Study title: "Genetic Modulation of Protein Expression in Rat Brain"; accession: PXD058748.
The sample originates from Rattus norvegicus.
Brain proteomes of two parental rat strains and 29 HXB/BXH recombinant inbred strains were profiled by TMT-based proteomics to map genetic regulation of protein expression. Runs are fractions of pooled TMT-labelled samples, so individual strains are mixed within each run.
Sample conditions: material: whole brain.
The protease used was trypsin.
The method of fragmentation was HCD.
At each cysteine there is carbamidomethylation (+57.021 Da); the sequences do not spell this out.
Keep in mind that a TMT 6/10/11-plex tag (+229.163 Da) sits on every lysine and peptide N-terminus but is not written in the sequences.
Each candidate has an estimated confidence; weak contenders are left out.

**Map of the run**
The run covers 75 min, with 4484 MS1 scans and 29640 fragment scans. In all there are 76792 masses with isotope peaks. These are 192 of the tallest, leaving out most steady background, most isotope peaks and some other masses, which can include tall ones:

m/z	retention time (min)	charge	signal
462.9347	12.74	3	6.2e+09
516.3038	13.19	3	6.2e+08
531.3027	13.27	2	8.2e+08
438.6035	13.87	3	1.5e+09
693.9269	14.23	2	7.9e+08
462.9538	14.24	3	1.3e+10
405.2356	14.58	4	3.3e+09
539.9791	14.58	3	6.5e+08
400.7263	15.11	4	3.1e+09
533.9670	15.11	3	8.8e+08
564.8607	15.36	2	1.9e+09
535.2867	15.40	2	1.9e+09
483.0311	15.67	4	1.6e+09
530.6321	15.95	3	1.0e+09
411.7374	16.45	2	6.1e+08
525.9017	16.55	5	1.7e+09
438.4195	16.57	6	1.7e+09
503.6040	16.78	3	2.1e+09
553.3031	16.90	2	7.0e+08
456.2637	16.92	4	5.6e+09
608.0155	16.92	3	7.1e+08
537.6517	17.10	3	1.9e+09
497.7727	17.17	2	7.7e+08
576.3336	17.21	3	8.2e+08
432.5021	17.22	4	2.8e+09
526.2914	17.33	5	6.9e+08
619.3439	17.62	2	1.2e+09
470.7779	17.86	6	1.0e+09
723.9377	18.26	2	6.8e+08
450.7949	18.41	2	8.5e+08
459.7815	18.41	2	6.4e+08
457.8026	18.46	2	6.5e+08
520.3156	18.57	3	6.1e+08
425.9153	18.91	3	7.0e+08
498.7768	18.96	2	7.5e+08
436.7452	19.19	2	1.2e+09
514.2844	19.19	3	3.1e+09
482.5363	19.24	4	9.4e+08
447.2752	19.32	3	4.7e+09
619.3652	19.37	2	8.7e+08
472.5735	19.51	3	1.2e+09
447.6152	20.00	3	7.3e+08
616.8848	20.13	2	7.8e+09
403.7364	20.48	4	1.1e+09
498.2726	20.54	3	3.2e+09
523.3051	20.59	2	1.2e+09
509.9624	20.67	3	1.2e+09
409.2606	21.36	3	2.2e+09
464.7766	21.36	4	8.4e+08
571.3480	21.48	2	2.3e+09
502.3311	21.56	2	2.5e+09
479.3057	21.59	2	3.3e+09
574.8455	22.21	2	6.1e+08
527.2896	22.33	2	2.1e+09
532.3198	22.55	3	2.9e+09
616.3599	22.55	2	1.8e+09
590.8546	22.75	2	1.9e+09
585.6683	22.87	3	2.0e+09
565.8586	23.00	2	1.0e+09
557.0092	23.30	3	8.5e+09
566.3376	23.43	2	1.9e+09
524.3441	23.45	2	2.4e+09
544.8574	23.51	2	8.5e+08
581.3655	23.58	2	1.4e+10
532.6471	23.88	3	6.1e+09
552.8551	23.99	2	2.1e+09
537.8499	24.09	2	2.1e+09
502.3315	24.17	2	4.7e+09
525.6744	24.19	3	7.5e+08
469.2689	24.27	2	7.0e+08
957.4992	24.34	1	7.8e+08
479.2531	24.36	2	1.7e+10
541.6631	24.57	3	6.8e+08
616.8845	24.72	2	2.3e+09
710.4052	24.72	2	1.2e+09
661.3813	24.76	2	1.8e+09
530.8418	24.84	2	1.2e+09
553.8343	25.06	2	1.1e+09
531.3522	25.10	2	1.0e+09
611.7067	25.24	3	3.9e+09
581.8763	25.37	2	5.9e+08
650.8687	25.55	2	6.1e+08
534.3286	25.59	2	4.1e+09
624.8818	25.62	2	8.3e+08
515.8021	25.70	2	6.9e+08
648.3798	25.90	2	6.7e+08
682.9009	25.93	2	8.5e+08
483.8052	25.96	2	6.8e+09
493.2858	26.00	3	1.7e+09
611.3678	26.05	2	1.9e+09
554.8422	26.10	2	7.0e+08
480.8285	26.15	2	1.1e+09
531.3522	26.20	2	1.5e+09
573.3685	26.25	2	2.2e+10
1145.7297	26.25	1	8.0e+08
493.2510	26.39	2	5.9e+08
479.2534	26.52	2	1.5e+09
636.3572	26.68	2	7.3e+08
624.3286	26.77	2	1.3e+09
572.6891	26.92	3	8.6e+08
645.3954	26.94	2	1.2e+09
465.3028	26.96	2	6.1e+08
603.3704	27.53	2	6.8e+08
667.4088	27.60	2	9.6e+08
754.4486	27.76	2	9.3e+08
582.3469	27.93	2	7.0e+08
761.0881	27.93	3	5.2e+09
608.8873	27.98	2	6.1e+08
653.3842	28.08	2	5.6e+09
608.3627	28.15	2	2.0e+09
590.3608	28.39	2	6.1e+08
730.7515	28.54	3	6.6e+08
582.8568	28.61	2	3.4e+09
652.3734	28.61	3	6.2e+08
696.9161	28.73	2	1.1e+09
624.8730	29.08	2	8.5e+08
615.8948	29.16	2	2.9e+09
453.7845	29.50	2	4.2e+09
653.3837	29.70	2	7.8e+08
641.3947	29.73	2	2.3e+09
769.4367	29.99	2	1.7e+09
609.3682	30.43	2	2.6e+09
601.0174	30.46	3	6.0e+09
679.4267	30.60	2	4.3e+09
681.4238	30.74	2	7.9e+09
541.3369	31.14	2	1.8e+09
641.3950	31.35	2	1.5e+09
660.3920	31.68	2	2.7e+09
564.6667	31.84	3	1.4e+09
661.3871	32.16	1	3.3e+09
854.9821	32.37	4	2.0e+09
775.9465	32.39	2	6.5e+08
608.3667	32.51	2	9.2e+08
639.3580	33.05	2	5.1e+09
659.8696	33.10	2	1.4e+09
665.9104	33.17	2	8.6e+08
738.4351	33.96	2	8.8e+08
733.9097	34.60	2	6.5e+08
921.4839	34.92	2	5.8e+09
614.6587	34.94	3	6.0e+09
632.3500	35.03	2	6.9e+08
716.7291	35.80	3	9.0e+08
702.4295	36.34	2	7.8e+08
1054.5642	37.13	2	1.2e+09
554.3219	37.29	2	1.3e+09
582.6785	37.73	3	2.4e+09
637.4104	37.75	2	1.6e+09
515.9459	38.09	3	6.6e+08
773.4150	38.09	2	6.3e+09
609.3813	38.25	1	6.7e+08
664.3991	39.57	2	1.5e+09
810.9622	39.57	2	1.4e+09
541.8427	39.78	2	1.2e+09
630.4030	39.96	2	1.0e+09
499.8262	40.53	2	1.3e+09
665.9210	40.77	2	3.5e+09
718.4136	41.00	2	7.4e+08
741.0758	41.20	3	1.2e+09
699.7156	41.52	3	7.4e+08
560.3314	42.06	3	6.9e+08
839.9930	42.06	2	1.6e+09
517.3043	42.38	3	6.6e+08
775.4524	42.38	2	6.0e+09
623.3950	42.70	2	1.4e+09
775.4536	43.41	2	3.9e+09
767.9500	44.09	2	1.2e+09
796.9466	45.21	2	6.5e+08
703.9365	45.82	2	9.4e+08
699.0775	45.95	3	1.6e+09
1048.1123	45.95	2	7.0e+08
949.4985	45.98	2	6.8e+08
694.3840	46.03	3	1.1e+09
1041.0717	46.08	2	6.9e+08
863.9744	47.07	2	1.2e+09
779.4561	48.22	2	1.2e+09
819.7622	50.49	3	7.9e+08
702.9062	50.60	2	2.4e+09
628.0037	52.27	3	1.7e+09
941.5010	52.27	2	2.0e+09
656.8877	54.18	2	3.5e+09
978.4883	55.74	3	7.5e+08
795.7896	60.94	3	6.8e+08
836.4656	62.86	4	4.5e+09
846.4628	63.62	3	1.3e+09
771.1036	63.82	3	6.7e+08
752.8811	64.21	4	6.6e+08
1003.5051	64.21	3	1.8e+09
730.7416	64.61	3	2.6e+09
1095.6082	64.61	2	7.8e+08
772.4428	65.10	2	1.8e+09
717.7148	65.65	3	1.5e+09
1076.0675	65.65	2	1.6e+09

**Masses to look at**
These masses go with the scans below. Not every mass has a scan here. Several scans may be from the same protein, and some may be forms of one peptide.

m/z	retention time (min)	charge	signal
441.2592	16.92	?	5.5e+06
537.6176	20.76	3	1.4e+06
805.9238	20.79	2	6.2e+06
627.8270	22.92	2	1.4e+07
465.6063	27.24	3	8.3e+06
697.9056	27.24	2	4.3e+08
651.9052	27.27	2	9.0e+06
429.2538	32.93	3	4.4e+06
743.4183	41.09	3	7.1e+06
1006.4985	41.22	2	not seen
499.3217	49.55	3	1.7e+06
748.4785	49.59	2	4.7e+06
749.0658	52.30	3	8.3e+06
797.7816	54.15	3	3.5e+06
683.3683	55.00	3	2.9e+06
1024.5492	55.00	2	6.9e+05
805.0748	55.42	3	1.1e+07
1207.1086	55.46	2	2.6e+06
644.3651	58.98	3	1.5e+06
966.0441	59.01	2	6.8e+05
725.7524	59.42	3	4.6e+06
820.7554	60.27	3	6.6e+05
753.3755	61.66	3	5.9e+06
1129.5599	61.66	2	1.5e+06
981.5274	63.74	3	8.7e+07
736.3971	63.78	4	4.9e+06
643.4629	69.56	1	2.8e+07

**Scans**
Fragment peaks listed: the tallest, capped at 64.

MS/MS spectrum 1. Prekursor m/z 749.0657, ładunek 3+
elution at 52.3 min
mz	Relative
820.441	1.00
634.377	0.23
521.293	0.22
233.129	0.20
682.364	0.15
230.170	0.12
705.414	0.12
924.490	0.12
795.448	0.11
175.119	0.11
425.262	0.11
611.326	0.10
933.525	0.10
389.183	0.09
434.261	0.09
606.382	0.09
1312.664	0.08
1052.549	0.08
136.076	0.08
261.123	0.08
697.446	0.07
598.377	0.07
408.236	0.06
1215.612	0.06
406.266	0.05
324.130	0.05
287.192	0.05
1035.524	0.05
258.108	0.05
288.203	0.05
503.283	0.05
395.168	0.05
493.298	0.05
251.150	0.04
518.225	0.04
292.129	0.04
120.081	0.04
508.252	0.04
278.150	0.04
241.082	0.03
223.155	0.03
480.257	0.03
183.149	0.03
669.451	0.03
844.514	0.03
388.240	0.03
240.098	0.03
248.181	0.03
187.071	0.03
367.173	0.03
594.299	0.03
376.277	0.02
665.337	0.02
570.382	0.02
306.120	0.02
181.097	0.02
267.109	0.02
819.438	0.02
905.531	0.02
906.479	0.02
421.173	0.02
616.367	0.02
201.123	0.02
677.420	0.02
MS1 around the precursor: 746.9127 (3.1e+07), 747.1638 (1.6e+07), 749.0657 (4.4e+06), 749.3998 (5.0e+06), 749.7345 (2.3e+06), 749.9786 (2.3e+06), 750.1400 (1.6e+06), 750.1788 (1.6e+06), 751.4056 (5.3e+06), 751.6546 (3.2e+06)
Peak labels:
- y1 +R, 175.119
- y2 +L, 288.203
- y3 +H, 425.262
- y5 +GE, 611.326
- y6 +A, 682.364
- y7 +I, 795.448
- y8 +E, 924.490
- y9 +Q, 1052.549
- y10 +Y, 1215.612
- y11 +P, 1312.664
- b1 +G, 287.192
- b2 +F, 434.261
- b3 +S, 521.293
- b4 +L, 634.377
- b5 +A, 705.414
- b6 +D, 820.441
- b7 +I, 933.525
- y3-17, 408.236
- y5-17, 594.299
- y6-17, 665.337
- y9-17, 1035.524
- b3-18, 503.283
- b4-18, 616.367
- a2, 406.266
- a3, 493.298
- a4, 606.382
- a5, 677.420
- a7, 905.531
- int. AD, 187.071
- int. SL, 201.123
- int. HL-28, 223.155
- int. PY-28, 233.129
- int. QE-18, 240.098
- int. HL, 251.150
- int. QE, 258.108
- int. PY, 261.123
- int. EH, 267.109
- int. YQ, 292.129
- int. GEH-18, 306.120
- int. GEH, 324.130
- int. PYQ, 389.183
- int. AGEH, 395.168
- int. YQE, 421.173
- int. PYQE, 518.225
- immonium F, 120.081
- immonium Y, 136.076
- cleaved tag, 230.170
Ranked matches:
1. GFSLADIPYQEIAGEHLR	0.99
From: Glypican 6 (Gpc6, A0A8I6A609)

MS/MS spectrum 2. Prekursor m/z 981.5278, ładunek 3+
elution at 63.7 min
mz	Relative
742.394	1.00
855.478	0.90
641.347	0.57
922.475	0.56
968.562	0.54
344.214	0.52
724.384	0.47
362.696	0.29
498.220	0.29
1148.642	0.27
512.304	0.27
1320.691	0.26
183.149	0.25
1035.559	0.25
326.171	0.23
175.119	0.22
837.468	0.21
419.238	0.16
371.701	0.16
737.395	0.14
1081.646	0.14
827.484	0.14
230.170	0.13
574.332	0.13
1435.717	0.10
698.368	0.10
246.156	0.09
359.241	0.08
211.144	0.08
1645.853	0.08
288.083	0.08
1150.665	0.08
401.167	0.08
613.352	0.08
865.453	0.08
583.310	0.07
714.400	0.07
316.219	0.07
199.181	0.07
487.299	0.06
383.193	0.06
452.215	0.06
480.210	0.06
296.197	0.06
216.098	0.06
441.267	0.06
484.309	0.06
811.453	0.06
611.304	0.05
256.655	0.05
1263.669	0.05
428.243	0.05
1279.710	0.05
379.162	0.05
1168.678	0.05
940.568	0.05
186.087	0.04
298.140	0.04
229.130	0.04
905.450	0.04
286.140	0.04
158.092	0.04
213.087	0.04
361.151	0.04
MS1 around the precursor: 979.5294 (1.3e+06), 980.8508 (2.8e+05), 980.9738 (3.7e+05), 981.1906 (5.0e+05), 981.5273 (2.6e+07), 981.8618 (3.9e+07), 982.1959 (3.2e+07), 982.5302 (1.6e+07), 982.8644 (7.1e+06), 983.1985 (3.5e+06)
Peak labels:
- y1 +R, 175.119
- y2 +A, 246.156
- y3 +L, 359.241
- y4 +Q, 487.299
- y5 +S, 574.332
- y6 +Y, 737.395
- y7 +Q, 865.453
- y8 +G, 922.475
- y9 +L, 1035.559
- y10 +L, 1148.642
- y11 +D, 1263.669
- y12 +G, 1320.691
- y13 +D, 1435.717
- y15 +PL, 1645.853
- b1 +N, 344.214
- b2 +P, 441.267
- b3 +A, 512.304
- b4 +E, 641.347
- b5 +T, 742.394
- b6 +L, 855.478
- b7 +L, 968.562
- b8 +L, 1081.646
- b9 +S, 1168.678
- y1-17, 158.092
- y2-17, 229.130
- y8-17, 905.450
- b5-18, 724.384
- b6-18, 837.468
- b9-18, 1150.665
- b10-18, 1279.710
- a1, 316.219
- a3, 484.309
- a4, 613.352
- a5, 714.400
- a6, 827.484
- a7, 940.568
- int. PL-28, 183.149
- int. GQ, 186.087
- int. PL, 211.144
- int. SQ, 216.098
- int. LDG, 286.140
- int. DGD, 288.083
- int. PAE, 298.140
- int. PLD, 326.171
- int. QYS-18, 361.151
- int. QYS, 379.162
- int. PLDG, 383.193
- int. LDGD, 401.167
- int. PLDGD, 498.220
- int. PLDGDL, 611.304
- cleaved tag, 230.170
Ranked matches:
1. NPAETLLLSEPLDGDLLGQYSQLAR	0.99
From: Deaminated glutathione amidase (Nit1, Q7TQ94)

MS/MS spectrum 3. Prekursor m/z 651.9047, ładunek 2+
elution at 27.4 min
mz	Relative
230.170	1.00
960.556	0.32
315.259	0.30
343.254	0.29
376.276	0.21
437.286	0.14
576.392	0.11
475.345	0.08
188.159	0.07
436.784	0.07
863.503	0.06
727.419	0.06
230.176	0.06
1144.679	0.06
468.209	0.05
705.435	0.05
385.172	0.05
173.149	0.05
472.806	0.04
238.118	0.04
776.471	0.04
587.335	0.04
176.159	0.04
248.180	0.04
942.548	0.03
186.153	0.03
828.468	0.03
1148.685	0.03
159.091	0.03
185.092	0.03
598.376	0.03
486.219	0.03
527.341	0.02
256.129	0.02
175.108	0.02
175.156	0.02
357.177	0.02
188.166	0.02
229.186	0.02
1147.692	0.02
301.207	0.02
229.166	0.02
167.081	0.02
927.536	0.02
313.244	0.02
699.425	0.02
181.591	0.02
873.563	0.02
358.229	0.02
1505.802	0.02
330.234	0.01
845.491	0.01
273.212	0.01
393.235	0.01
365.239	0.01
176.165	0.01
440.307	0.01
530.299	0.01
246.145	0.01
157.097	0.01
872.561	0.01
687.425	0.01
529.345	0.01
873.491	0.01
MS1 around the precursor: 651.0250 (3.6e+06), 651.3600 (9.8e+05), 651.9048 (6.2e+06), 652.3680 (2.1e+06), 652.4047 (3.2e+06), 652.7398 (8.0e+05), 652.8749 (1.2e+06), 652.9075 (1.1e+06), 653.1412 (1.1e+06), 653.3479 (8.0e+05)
Peak labels:
- y1 +K, 376.276
- y2 +V, 475.345
- y3 +T, 576.392
- y4 +E, 705.435
- y5 +A, 776.471
- y6 +S, 863.503
- y7 +P, 960.556
- b1 +L, 343.254
- b2 +P, 440.307
- b3 +S, 527.341
- b4 +A, 598.376
- b5 +E, 727.419
- b6 +T, 828.468
- b7 +V, 927.536
- y4-18, 687.425
- y6-18, 845.491
- y7-18, 942.548
- a1, 315.259
- a5, 699.425
- int. PS-28, 157.097
- int. PS-18, 167.081
- int. PS, 185.092
- int. PSA-18, 238.118
- int. PSA, 256.129
- int. PSAE, 385.172
- int. PSAET, 486.219
- cleaved tag, 230.170
Ranked matches:
1. LPSAETVK	0.99
From: Transmembrane protein 94 (Tmem94, A0A8I6AA40)

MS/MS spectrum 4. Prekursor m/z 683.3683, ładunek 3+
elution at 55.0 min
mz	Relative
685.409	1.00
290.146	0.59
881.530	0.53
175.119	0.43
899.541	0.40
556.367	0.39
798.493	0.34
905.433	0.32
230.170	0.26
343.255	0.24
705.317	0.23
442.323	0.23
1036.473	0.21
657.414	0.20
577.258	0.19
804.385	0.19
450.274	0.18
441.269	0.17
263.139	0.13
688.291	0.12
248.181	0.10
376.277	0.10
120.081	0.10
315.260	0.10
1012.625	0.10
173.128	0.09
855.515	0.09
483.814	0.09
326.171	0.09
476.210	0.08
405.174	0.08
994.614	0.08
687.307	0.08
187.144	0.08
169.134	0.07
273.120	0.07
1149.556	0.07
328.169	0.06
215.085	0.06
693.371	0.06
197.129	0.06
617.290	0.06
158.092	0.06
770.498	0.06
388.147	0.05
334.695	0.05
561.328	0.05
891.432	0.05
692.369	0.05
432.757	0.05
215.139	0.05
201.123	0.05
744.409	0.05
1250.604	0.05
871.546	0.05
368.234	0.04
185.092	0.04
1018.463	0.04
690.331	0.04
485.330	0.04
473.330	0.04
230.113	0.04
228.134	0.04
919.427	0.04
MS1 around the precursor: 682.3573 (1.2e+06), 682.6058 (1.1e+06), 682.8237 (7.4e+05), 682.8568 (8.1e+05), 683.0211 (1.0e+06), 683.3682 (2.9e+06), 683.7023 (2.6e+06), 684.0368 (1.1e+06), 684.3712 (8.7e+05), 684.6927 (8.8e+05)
Peak labels:
- y1 +R, 175.119
- y2 +D, 290.146
- y3 +D, 405.174
- y4 +A, 476.210
- y5 +T, 577.258
- y6 +Q, 705.317
- y7 +V, 804.385
- y8 +T, 905.433
- y9 +M, 1036.473
- y10 +L, 1149.556
- y11 +T, 1250.604
- b1 +I, 343.255
- b2 +V, 442.323
- b3 +N, 556.367
- b4 +E, 685.409
- b5 +L, 798.493
- b6 +T, 899.541
- b7 +L, 1012.625
- y1-17, 158.092
- y2-17, 273.120
- y3-17, 388.147
- y6-18, 687.307
- y6-17, 688.291
- y9-18, 1018.463
- y11-17(2+), 617.290
- b6-18, 881.530
- b7-18, 994.614
- a1, 315.260
- a4, 657.414
- a5, 770.498
- a6, 871.546
- int. TV-28, 173.128
- int. LT-28, 187.144
- int. LT-18, 197.129
- int. TV, 201.123
- int. LT, 215.139
- int. VQ, 228.134
- int. QT, 230.113
- cleaved tag, 230.170
Ranked matches:
1. IVNELTLMTVQTADDR	0.99
From: Type II inositol 1,4,5-trisphosphate 5-phosphatase (Inpp5b, D4A2N2)

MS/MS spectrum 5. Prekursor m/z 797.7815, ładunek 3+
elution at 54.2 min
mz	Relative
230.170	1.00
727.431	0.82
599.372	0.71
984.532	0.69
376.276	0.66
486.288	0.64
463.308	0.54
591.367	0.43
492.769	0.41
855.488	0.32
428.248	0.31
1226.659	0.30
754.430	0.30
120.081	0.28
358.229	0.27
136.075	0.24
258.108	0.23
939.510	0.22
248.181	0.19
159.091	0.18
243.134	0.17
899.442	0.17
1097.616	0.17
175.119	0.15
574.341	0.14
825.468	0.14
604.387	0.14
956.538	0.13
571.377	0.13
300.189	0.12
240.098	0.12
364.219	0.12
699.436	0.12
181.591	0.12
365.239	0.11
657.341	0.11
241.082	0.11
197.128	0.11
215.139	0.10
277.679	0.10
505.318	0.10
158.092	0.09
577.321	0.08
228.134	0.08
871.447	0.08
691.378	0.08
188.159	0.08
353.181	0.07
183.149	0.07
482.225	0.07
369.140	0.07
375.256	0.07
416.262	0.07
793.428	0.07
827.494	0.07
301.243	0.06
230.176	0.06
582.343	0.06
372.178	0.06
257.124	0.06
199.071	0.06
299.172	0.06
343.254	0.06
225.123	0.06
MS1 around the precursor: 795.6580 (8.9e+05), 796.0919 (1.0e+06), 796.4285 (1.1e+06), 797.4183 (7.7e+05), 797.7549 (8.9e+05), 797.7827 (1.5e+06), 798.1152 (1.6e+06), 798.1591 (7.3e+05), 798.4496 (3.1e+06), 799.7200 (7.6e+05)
Peak labels:
- y1 +K, 376.276
- y2 +S, 463.308
- y3 +Q, 591.367
- y4 +Y, 754.430
- y5 +A, 825.468
- y6 +N, 939.510
- b1 +Q, 358.229
- b2 +Q, 486.288
- b3 +L, 599.372
- b4 +Q, 727.431
- b5 +Q, 855.488
- b6 +E, 984.532
- b7 +L, 1097.616
- b8 +E, 1226.659
- y3-17, 574.341
- b3-17, 582.343
- a3, 571.377
- a4, 699.436
- a5, 827.494
- a6, 956.538
- int. EL-28, 215.139
- int. EL-18, 225.123
- int. LN, 228.134
- int. QE-18, 240.098
- int. EL, 243.134
- int. QQ, 257.124
- int. QE, 258.108
- int. LNA, 299.172
- int. ELE, 372.178
- immonium Y, 136.075
- cleaved tag, 230.170
Ranked matches:
1. QQLQQELELLNAYQSK	0.99
From: Serine/threonine-protein kinase TAO2 (Taok2, F1LSD5)

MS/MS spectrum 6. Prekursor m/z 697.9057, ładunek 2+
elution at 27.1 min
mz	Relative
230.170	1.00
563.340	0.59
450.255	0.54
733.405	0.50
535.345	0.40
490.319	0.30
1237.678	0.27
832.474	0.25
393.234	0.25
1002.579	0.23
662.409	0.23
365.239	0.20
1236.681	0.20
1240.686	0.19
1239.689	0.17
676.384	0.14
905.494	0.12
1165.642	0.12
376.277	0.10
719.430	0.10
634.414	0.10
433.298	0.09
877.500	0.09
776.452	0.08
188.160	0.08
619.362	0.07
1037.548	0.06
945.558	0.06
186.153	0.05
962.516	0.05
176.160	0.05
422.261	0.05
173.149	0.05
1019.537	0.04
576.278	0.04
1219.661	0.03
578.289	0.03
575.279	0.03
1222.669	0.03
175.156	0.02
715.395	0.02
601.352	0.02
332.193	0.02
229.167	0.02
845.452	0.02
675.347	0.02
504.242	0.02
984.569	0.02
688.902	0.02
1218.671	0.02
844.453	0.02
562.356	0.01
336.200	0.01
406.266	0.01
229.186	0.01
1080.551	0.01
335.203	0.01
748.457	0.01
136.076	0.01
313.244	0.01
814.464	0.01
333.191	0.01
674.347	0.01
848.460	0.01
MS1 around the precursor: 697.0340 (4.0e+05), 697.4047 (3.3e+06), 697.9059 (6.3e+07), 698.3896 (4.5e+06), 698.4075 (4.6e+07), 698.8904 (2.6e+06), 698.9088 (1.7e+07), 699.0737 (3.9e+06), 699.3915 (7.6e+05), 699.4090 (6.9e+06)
Peak labels:
- y1 +K, 376.277
- y2 +G, 433.298
- y3 +G, 490.319
- y4 +E, 619.362
- y5 +G, 676.384
- y6 +G, 733.405
- y7 +V, 832.474
- y8 +L, 945.558
- y9 +G, 1002.579
- b1 +Y, 393.234
- b2 +G, 450.255
- b3 +L, 563.340
- b4 +V, 662.409
- b5 +G, 719.430
- b6 +G, 776.452
- b7 +E, 905.494
- b8 +G, 962.516
- b9 +G, 1019.537
- y4-18, 601.352
- y6-18, 715.395
- y7-18, 814.464
- y9-18, 984.569
- a1, 365.239
- a2, 422.261
- a3, 535.345
- a4, 634.414
- a6, 748.457
- a7, 877.500
- precursor-18(2+), 688.902
- immonium Y, 136.076
- cleaved tag, 230.170
Ranked matches:
1. YGLVGGEGGK	0.99
From: Tenascin-R (Tnr, Q05546)

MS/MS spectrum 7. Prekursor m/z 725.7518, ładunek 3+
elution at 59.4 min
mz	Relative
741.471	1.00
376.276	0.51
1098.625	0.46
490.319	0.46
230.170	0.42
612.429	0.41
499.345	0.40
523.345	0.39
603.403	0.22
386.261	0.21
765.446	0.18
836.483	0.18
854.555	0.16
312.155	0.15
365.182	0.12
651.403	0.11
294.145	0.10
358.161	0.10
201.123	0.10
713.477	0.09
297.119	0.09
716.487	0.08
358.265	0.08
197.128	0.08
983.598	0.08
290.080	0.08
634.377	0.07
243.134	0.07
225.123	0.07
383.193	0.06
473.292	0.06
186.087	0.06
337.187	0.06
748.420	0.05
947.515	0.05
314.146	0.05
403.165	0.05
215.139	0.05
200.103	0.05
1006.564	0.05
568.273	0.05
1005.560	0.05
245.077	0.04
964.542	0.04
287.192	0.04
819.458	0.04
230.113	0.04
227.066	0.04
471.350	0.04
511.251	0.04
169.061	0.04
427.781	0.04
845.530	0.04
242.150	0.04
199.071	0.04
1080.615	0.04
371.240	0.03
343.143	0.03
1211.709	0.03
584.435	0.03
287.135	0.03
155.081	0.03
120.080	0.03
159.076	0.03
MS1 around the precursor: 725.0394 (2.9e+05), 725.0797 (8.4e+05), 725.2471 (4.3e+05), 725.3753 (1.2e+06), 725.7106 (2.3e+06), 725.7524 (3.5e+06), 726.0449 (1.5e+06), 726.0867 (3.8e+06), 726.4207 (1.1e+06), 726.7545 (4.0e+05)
Peak labels:
- y1 +K, 376.276
- y2 +F, 523.345
- y3 +Q, 651.403
- y4 +N, 765.446
- y5 +A, 836.483
- y6 +Q, 964.542
- b1 +G, 287.192
- b2 +V, 386.261
- b3 +L, 499.345
- b4 +L, 612.429
- b5 +E, 741.471
- b6 +I, 854.555
- b7 +E, 983.598
- b8 +D, 1098.625
- b9 +L, 1211.709
- y3-17, 634.377
- y4-17, 748.420
- y5-17, 819.458
- y6-17, 947.515
- b8-18, 1080.615
- a2, 358.265
- a3, 471.350
- a4, 584.435
- a5, 713.477
- int. AN, 186.087
- int. QA, 200.103
- int. LE-28, 215.139
- int. LE-18, 225.123
- int. ED-18, 227.066
- int. LQ, 242.150
- int. LE, 243.134
- int. ED, 245.077
- int. QAN, 314.146
- int. IED, 358.161
- immonium F, 120.080
- cleaved tag, 230.170
Ranked matches:
1. GVLLEIEDLQANQFK	0.99
From: IQ motif containing GTPase activating protein 1 (Iqgap1, A0A8I6AJK7)

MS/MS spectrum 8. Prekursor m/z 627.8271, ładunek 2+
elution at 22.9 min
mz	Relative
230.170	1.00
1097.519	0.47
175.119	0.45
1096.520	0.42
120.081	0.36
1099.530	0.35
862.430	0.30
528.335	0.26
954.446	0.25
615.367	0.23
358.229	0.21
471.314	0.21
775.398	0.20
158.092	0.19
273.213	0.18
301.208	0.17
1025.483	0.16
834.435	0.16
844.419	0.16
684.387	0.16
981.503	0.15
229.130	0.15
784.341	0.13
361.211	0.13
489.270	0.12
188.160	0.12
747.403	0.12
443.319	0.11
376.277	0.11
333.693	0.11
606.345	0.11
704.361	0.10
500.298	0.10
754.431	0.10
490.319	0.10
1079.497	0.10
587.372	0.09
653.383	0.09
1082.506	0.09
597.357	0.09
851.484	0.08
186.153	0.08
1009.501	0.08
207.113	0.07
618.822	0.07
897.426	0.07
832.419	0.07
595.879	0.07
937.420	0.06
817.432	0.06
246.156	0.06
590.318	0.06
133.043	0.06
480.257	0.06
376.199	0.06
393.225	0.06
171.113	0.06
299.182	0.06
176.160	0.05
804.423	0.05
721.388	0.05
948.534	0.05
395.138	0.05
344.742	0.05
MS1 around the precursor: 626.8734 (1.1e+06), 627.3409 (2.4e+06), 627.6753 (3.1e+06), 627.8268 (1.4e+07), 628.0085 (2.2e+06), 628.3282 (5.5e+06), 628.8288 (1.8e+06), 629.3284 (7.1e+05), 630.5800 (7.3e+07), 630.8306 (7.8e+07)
Peak labels:
- y1 +R, 175.119
- y2 +A, 246.156
- y3 +F, 393.225
- y4 +S, 480.257
- y7 +GSC, 784.341
- y8 +L, 897.426
- y9 +G, 954.446
- b1 +A, 301.208
- b2 +G, 358.229
- b3 +L, 471.314
- b4 +G, 528.335
- b5 +S, 615.367
- b6 +C, 775.398
- b7 +S, 862.430
- b8 +F, 1009.501
- y1-17, 158.092
- y2-17, 229.130
- y3-17, 376.199
- y9-17, 937.420
- b5-18, 597.357
- b7-18, 844.419
- a1, 273.213
- a3, 443.319
- a5, 587.372
- a6, 747.403
- a7, 834.435
- a8, 981.503
- precursor-18(2+), 618.822
- int. GL, 171.113
- int. CSF, 395.138
- immonium F, 120.081
- immonium C(cam), 133.043
- cleaved tag, 230.170
Ranked matches:
1. AGLGSCSFAR	0.99
From: RAN binding protein 10 (Ranbp10, D3Z7Z5)

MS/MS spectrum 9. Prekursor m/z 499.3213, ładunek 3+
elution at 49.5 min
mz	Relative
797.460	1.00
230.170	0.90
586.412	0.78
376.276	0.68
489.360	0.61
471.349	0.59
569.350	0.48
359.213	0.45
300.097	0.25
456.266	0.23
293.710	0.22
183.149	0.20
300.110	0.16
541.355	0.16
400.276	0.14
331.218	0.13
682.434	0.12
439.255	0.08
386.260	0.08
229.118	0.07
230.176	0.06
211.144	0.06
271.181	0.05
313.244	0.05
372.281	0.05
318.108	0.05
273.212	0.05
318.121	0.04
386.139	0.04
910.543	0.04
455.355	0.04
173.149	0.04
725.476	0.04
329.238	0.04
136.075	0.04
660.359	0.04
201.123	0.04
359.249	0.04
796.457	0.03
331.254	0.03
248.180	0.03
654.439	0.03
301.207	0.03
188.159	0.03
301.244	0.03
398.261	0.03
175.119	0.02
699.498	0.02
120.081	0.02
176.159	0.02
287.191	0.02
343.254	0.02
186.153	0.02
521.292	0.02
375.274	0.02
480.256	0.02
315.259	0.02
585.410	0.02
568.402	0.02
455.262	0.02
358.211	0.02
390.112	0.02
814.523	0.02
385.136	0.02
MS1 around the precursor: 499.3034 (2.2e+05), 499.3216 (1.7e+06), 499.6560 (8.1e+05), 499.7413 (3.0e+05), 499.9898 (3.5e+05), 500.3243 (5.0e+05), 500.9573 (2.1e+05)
Peak labels:
- y1 +K, 376.276
- y2 +L, 489.360
- y3 +P, 586.412
- y3(2+), 293.710
- y4 +L, 699.498
- y5 +D, 814.523
- b1 +E, 359.213
- b2 +P, 456.266
- b3 +I, 569.350
- b4 +L, 682.434
- b5 +D, 797.460
- b6 +L, 910.543
- y1-17, 359.249
- y2-18, 471.349
- y3-18, 568.402
- a1, 331.218
- a3, 541.355
- a4, 654.439
- int. PI-28, 183.149
- int. LD-28, 201.123
- int. PI, 211.144
- int. LD, 229.118
- int. PILD, 439.255
- cleaved tag, 230.170
Ranked matches:
1. EPILDLPLK	0.99
From: Type II inositol 1,4,5-trisphosphate 5-phosphatase (Inpp5b, D4A2N2)

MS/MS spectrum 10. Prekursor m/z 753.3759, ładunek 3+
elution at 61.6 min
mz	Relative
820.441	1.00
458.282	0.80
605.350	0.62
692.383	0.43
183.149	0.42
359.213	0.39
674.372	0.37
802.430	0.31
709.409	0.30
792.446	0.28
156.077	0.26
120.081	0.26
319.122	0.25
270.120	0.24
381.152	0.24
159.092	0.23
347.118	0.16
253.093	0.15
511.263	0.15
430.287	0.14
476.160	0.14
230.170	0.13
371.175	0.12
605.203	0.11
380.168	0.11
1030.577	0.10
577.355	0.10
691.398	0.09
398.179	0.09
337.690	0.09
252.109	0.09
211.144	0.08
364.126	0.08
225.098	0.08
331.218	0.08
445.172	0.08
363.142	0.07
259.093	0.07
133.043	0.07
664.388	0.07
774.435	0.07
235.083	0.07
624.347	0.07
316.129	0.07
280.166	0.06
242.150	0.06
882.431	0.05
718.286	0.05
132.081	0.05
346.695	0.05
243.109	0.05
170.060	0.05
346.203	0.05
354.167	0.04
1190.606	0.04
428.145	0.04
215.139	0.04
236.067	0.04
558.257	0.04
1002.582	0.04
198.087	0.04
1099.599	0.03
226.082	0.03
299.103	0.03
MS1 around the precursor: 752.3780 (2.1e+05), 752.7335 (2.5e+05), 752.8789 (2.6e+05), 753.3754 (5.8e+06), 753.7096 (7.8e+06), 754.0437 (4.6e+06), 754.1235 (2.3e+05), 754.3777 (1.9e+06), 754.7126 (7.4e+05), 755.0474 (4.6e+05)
Peak labels:
- y1 +H, 156.077
- y2 +N, 270.120
- y3 +Q, 398.179
- y4 +L, 511.263
- y5 +L, 624.347
- y7 +EE, 882.431
- b1 +E, 359.213
- b2 +V, 458.282
- b3 +F, 605.350
- b4 +S, 692.383
- b5 +Q, 820.441
- b7 +PI, 1030.577
- b8 +C, 1190.606
- y2-18, 252.109
- y2-17, 253.093
- y3-18, 380.168
- y3-17, 381.152
- b4-18, 674.372
- b5-18, 802.430
- a1, 331.218
- a2, 430.287
- a3, 577.355
- a4, 664.388
- a5, 792.446
- a7, 1002.582
- int. PI-28, 183.149
- int. PI, 211.144
- int. LQ, 242.150
- int. QN, 243.109
- int. EE, 259.093
- int. WE, 316.129
- int. CW-28, 319.122
- int. CW, 347.118
- int. PIC, 371.175
- int. WEE, 445.172
- int. CWE, 476.160
- int. WEEL, 558.257
- int. CWEE, 605.203
- immonium F, 120.081
- immonium C(cam), 133.043
- immonium W, 159.092
- cleaved tag, 230.170
Ranked matches:
1. EVFSQPICWEELLQNH	0.99
From: Striatin interacting protein 2 (Strip2, A0A8I6G7M4)

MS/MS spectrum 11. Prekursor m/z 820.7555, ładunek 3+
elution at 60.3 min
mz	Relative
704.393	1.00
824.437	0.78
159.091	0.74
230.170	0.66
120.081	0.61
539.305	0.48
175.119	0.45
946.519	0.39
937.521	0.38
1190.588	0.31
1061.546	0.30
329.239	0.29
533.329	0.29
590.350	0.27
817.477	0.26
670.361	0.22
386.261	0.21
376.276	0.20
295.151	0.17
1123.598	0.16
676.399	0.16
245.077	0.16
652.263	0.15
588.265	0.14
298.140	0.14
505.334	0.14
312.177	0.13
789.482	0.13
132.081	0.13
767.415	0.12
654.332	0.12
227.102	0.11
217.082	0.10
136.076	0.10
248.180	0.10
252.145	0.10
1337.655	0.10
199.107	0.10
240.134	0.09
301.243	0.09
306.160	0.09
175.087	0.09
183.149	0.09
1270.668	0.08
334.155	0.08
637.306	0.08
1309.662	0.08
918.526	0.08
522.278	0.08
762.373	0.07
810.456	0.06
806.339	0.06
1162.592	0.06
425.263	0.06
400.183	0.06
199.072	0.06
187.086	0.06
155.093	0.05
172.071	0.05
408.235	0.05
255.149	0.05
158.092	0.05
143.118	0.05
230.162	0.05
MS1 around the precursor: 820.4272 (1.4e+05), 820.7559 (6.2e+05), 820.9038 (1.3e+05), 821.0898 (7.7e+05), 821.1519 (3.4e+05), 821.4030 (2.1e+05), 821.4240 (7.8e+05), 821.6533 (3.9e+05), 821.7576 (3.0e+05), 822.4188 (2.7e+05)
Peak labels:
- y1 +R, 175.119
- y2 +H, 312.177
- y3 +I, 425.263
- y4 +N, 539.305
- y5 +D, 654.332
- y6 +L, 767.415
- y7 +G, 824.437
- y8 +L, 937.521
- y9 +W, 1123.598
- y10 +F, 1270.668
- b1 +V, 329.239
- b2 +G, 386.261
- b3 +F, 533.329
- b4 +G, 590.350
- b5 +N, 704.393
- b6 +L, 817.477
- b7 +E, 946.519
- b8 +D, 1061.546
- b9 +E, 1190.588
- b10 +F, 1337.655
- y1-17, 158.092
- y2-17, 295.151
- y3-17, 408.235
- y4-17, 522.278
- y5-17, 637.306
- a1, 301.243
- a3, 505.334
- a5, 676.399
- a6, 789.482
- a7, 918.526
- a9, 1162.592
- a10, 1309.662
- int. GN, 172.071
- int. ED-28, 217.082
- int. ED, 245.077
- int. FW-28, 306.160
- int. FW, 334.155
- int. GLDN, 400.183
- immonium F, 120.081
- immonium W, 159.091
- cleaved tag, 230.170
Ranked matches:
1. VGFGNLEDEFWLGLDNIHR	0.99
From: a variant or close relative of Tenascin-R (Tnr, Q05546)

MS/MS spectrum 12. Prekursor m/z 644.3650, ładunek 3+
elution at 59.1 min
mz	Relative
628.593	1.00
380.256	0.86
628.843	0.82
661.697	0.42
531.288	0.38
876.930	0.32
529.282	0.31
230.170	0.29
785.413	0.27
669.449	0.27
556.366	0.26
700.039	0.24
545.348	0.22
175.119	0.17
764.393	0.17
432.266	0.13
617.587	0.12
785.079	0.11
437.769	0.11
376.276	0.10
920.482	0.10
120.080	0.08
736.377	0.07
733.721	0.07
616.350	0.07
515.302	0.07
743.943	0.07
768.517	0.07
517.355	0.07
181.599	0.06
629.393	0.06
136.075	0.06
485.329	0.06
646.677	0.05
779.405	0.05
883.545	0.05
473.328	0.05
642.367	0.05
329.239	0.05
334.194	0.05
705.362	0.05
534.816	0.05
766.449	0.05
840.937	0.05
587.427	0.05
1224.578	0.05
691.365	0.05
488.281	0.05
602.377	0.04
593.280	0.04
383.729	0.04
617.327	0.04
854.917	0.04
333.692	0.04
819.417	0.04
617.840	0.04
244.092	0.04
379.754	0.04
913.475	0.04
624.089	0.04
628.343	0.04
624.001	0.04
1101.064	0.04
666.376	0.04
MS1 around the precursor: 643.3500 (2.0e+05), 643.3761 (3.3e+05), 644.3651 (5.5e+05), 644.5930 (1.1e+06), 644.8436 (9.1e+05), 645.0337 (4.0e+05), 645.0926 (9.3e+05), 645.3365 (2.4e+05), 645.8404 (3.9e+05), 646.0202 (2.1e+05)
Peak labels:
- y1 +R, 175.119
- y4 +ELA, 488.281
- y5 +E, 617.327
- y6 +F, 764.393
- y8 +GV, 920.482
- b1 +V, 329.239
- b3 +VG, 485.329
- b4 +A, 556.366
- b5 +L, 669.449
- b6 +V, 768.517
- b7 +D, 883.545
- immonium F, 120.080
- cleaved tag, 230.170
Ranked matches:
1. VVGALVDQGVFEELAR	0.99
From: TBC1 domain family member 9 (Tbc1d9, D3ZXE3)

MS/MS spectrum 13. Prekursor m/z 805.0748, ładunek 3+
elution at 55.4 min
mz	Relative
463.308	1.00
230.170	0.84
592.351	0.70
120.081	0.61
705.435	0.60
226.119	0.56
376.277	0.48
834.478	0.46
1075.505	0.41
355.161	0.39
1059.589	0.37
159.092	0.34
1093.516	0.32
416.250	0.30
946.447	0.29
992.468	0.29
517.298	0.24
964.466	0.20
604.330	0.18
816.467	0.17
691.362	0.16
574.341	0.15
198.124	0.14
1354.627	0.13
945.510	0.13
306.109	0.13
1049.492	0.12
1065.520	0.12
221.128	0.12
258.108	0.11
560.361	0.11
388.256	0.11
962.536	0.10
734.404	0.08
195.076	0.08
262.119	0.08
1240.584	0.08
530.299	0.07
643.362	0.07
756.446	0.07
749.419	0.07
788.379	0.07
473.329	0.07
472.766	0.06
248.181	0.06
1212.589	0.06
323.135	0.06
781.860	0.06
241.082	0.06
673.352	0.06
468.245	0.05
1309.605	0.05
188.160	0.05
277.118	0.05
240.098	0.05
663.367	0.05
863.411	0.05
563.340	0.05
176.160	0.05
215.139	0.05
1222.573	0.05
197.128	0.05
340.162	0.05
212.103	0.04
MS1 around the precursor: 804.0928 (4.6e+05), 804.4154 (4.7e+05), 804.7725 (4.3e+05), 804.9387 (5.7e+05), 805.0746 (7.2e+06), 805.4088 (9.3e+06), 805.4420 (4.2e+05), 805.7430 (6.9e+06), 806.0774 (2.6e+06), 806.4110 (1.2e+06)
Peak labels:
- y1 +K, 376.277
- y2 +S, 463.308
- y3 +E, 592.351
- y4 +L, 705.435
- y5 +E, 834.478
- y6 +Q, 962.536
- y7 +P, 1059.589
- y7(2+), 530.299
- b1 +W, 416.250
- b2 +T, 517.298
- b3 +S, 604.330
- b4 +S, 691.362
- b6 +DW, 992.468
- b7 +T, 1093.516
- b8 +F, 1240.584
- b9 +N, 1354.627
- y3-18, 574.341
- y5-18, 816.467
- y6-17, 945.510
- y6-18(2+), 472.766
- b4-18, 673.352
- b5-18, 788.379
- b7-18, 1075.505
- b8-18, 1222.573
- a1, 388.256
- a4, 663.367
- a7, 1065.520
- a8, 1212.589
- int. PQ-28, 198.124
- int. NP, 212.103
- int. PQ, 226.119
- int. QE-18, 240.098
- int. QE, 258.108
- int. FN, 262.119
- int. NPQ, 340.162
- int. PQE, 355.161
- int. PQEL, 468.245
- immonium F, 120.081
- immonium W, 159.092
- cleaved tag, 230.170
Ranked matches:
1. WTSSDWTFNPQELESK	0.99
From: Kynurenine--oxoglutarate transaminase 3 (Kyat3, Q58FK9)

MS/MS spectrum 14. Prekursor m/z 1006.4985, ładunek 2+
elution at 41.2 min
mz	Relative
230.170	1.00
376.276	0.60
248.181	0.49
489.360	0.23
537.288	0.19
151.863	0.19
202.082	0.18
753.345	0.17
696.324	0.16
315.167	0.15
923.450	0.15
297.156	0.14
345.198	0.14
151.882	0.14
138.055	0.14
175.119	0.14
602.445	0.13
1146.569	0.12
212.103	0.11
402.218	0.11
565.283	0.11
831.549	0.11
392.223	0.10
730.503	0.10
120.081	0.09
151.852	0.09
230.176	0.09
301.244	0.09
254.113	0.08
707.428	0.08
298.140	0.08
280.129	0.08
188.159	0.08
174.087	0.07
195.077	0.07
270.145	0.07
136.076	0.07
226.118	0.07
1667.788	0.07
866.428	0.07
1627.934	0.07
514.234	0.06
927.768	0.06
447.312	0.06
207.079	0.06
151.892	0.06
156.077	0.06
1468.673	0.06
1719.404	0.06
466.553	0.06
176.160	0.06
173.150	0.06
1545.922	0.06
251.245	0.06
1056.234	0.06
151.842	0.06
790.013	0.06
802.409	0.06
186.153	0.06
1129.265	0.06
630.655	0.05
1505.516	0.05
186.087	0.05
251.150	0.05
Peak labels:
- y1 +R, 175.119
- y11, 1146.569
- y16, 1667.788
- b1 +D, 345.198
- b2 +G, 402.218
- b3 +Y, 565.283
- b4 +M, 696.324
- b5 +G, 753.345
- b6 +I, 866.428
- b7 +G, 923.450
- a3, 537.288
- immonium Y, 136.076
- cleaved tag, 230.170
Ranked matches:
1. DGYMGIGLSAQGVNMNR	0.99
From: RAN binding protein 10 (Ranbp10, D3Z7Z5)

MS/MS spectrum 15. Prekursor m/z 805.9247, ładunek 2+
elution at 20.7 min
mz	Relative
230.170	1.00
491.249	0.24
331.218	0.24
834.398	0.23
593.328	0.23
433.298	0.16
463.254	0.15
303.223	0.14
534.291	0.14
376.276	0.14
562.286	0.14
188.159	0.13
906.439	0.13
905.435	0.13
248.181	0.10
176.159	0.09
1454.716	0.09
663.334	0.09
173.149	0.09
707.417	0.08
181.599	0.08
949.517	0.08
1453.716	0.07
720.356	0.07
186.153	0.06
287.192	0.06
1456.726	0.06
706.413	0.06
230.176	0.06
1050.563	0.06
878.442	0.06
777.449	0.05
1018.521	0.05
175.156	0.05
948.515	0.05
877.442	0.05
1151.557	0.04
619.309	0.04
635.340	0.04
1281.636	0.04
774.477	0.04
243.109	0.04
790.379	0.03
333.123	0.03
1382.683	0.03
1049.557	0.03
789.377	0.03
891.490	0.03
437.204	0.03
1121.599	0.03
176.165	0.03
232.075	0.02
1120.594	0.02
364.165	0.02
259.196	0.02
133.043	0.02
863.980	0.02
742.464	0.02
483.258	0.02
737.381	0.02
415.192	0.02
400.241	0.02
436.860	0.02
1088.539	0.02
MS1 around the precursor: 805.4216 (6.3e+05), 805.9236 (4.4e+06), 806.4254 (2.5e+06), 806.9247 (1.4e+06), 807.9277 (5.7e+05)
Peak labels:
- y1 +K, 376.276
- y2 +G, 433.298
- y3 +C, 593.328
- y4 +L, 706.413
- y5 +A, 777.449
- y6 +N, 891.490
- y7 +G, 948.515
- y8 +T, 1049.557
- y9 +A, 1120.594
- b1 +T, 331.218
- b2 +C, 491.249
- b3 +A, 562.286
- b4 +T, 663.334
- b5 +G, 720.356
- b6 +N, 834.398
- b7 +A, 905.435
- b8 +L, 1018.521
- a1, 303.223
- a2, 463.254
- a3, 534.291
- a4, 635.340
- a7, 877.442
- int. CA, 232.075
- int. GNA, 243.109
- int. CAT, 333.123
- immonium C(cam), 133.043
- cleaved tag, 230.170
- b7+i, 906.439
- y9+i, 1121.599
Ranked matches:
1. TCATGNALCGK	0.99
From: ADAM metallopeptidase domain 9 (Adam9, A0ABK0LPS1)

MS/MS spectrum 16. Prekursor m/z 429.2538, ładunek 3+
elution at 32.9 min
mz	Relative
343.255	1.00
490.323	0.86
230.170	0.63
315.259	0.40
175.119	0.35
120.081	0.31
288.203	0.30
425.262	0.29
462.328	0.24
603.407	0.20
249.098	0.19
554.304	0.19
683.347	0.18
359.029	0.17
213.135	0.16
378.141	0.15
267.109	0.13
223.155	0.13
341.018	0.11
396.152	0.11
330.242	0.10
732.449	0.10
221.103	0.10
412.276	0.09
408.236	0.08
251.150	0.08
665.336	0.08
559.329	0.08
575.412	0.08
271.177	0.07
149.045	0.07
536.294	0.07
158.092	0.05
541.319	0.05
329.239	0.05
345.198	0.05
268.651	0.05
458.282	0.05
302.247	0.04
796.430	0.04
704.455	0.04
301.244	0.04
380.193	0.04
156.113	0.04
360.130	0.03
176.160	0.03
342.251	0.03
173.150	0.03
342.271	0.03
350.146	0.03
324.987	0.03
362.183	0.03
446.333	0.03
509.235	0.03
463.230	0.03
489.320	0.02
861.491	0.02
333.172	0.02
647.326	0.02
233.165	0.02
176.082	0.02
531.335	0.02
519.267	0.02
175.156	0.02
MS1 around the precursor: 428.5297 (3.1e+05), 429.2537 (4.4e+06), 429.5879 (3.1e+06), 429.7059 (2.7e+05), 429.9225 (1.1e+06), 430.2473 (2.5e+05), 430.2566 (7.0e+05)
Peak labels:
- y1 +R, 175.119
- y2 +I, 288.203
- y3 +H, 425.262
- y3(2+), 213.135
- y4 +E, 554.304
- y5 +E, 683.347
- y6 +L, 796.430
- b1 +L, 343.255
- b2 +F, 490.323
- b3 +L, 603.407
- b4 +E, 732.449
- b5 +E, 861.491
- y1-17, 158.092
- y2-17, 271.177
- y3-17, 408.236
- y4-18, 536.294
- y4-18(2+), 268.651
- y5-18, 665.336
- y5-18(2+), 333.172
- a1, 315.259
- a2, 462.328
- a3, 575.412
- a4, 704.455
- int. HI-28, 223.155
- int. EH-18, 249.098
- int. HI, 251.150
- int. EH, 267.109
- int. EHI-18, 362.183
- int. EEH-18, 378.141
- int. EHI, 380.193
- int. EEH, 396.152
- int. LEEH, 509.235
- immonium F, 120.081
- cleaved tag, 230.170
Ranked matches:
1. LFLEEHIR	0.99
From: Protein FAM81A (Fam81a, D4A7T8)

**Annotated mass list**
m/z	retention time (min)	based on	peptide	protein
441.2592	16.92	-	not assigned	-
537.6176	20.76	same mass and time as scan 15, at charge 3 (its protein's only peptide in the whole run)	TCATGNALCGK	Adam9 (rests on one peptide)
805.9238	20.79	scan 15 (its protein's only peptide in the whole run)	TCATGNALCGK	Adam9 (rests on one peptide)
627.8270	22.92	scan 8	AGLGSCSFAR	Ranbp10
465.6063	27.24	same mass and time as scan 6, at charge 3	YGLVGGEGGK	Tnr
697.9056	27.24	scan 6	YGLVGGEGGK	Tnr
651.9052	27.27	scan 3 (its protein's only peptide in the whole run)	LPSAETVK	Tmem94 (rests on one peptide)
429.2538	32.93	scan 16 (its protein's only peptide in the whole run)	LFLEEHIR	Fam81a (rests on one peptide)
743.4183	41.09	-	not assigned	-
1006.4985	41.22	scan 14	DGYMGIGLSAQGVNMNR	Ranbp10
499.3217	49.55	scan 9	EPILDLPLK	Inpp5b
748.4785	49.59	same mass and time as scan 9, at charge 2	EPILDLPLK	Inpp5b
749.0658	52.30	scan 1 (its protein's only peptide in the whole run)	GFSLADIPYQEIAGEHLR	Gpc6 (rests on one peptide)
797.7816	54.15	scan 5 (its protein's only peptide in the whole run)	QQLQQELELLNAYQSK	Taok2 (rests on one peptide)
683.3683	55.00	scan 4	IVNELTLMTVQTADDR	Inpp5b
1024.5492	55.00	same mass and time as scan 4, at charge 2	IVNELTLMTVQTADDR	Inpp5b
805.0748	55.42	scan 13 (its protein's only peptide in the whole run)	WTSSDWTFNPQELESK	Kyat3 (rests on one peptide)
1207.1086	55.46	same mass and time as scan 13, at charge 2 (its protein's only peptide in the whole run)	WTSSDWTFNPQELESK	Kyat3 (rests on one peptide)
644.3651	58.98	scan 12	VVGALVDQGVFEELAR	Tbc1d9
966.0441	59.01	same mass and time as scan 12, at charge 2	VVGALVDQGVFEELAR	Tbc1d9
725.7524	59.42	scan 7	GVLLEIEDLQANQFK	Iqgap1
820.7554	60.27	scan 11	VGFGNLEDEFWLGLDNIHR	a variant or close relative of Tnr
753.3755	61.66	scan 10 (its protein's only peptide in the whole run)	EVFSQPICWEELLQNH	Strip2 (rests on one peptide)
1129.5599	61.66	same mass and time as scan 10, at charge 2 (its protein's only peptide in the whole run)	EVFSQPICWEELLQNH	Strip2 (rests on one peptide)
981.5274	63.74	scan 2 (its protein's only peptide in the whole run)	NPAETLLLSEPLDGDLLGQYSQLAR	Nit1 (rests on one peptide)
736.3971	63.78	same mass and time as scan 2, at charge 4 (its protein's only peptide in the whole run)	NPAETLLLSEPLDGDLLGQYSQLAR	Nit1 (rests on one peptide)
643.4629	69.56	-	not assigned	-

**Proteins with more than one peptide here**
- Scans 4 and 9: 2 peptides of Type II inositol 1,4,5-trisphosphate 5-phosphatase (Inpp5b, D4A2N2). These scans cover residues 799-823 of its 996 residues.
- Scans 6 and 11: 2 peptides of Tenascin-R (Tnr, Q05546) or of its close relatives.
- Scans 8 and 14: 2 peptides of RAN binding protein 10 (Ranbp10, D3Z7Z5). These scans cover residues 213-229 and 719-728 of its 734 residues.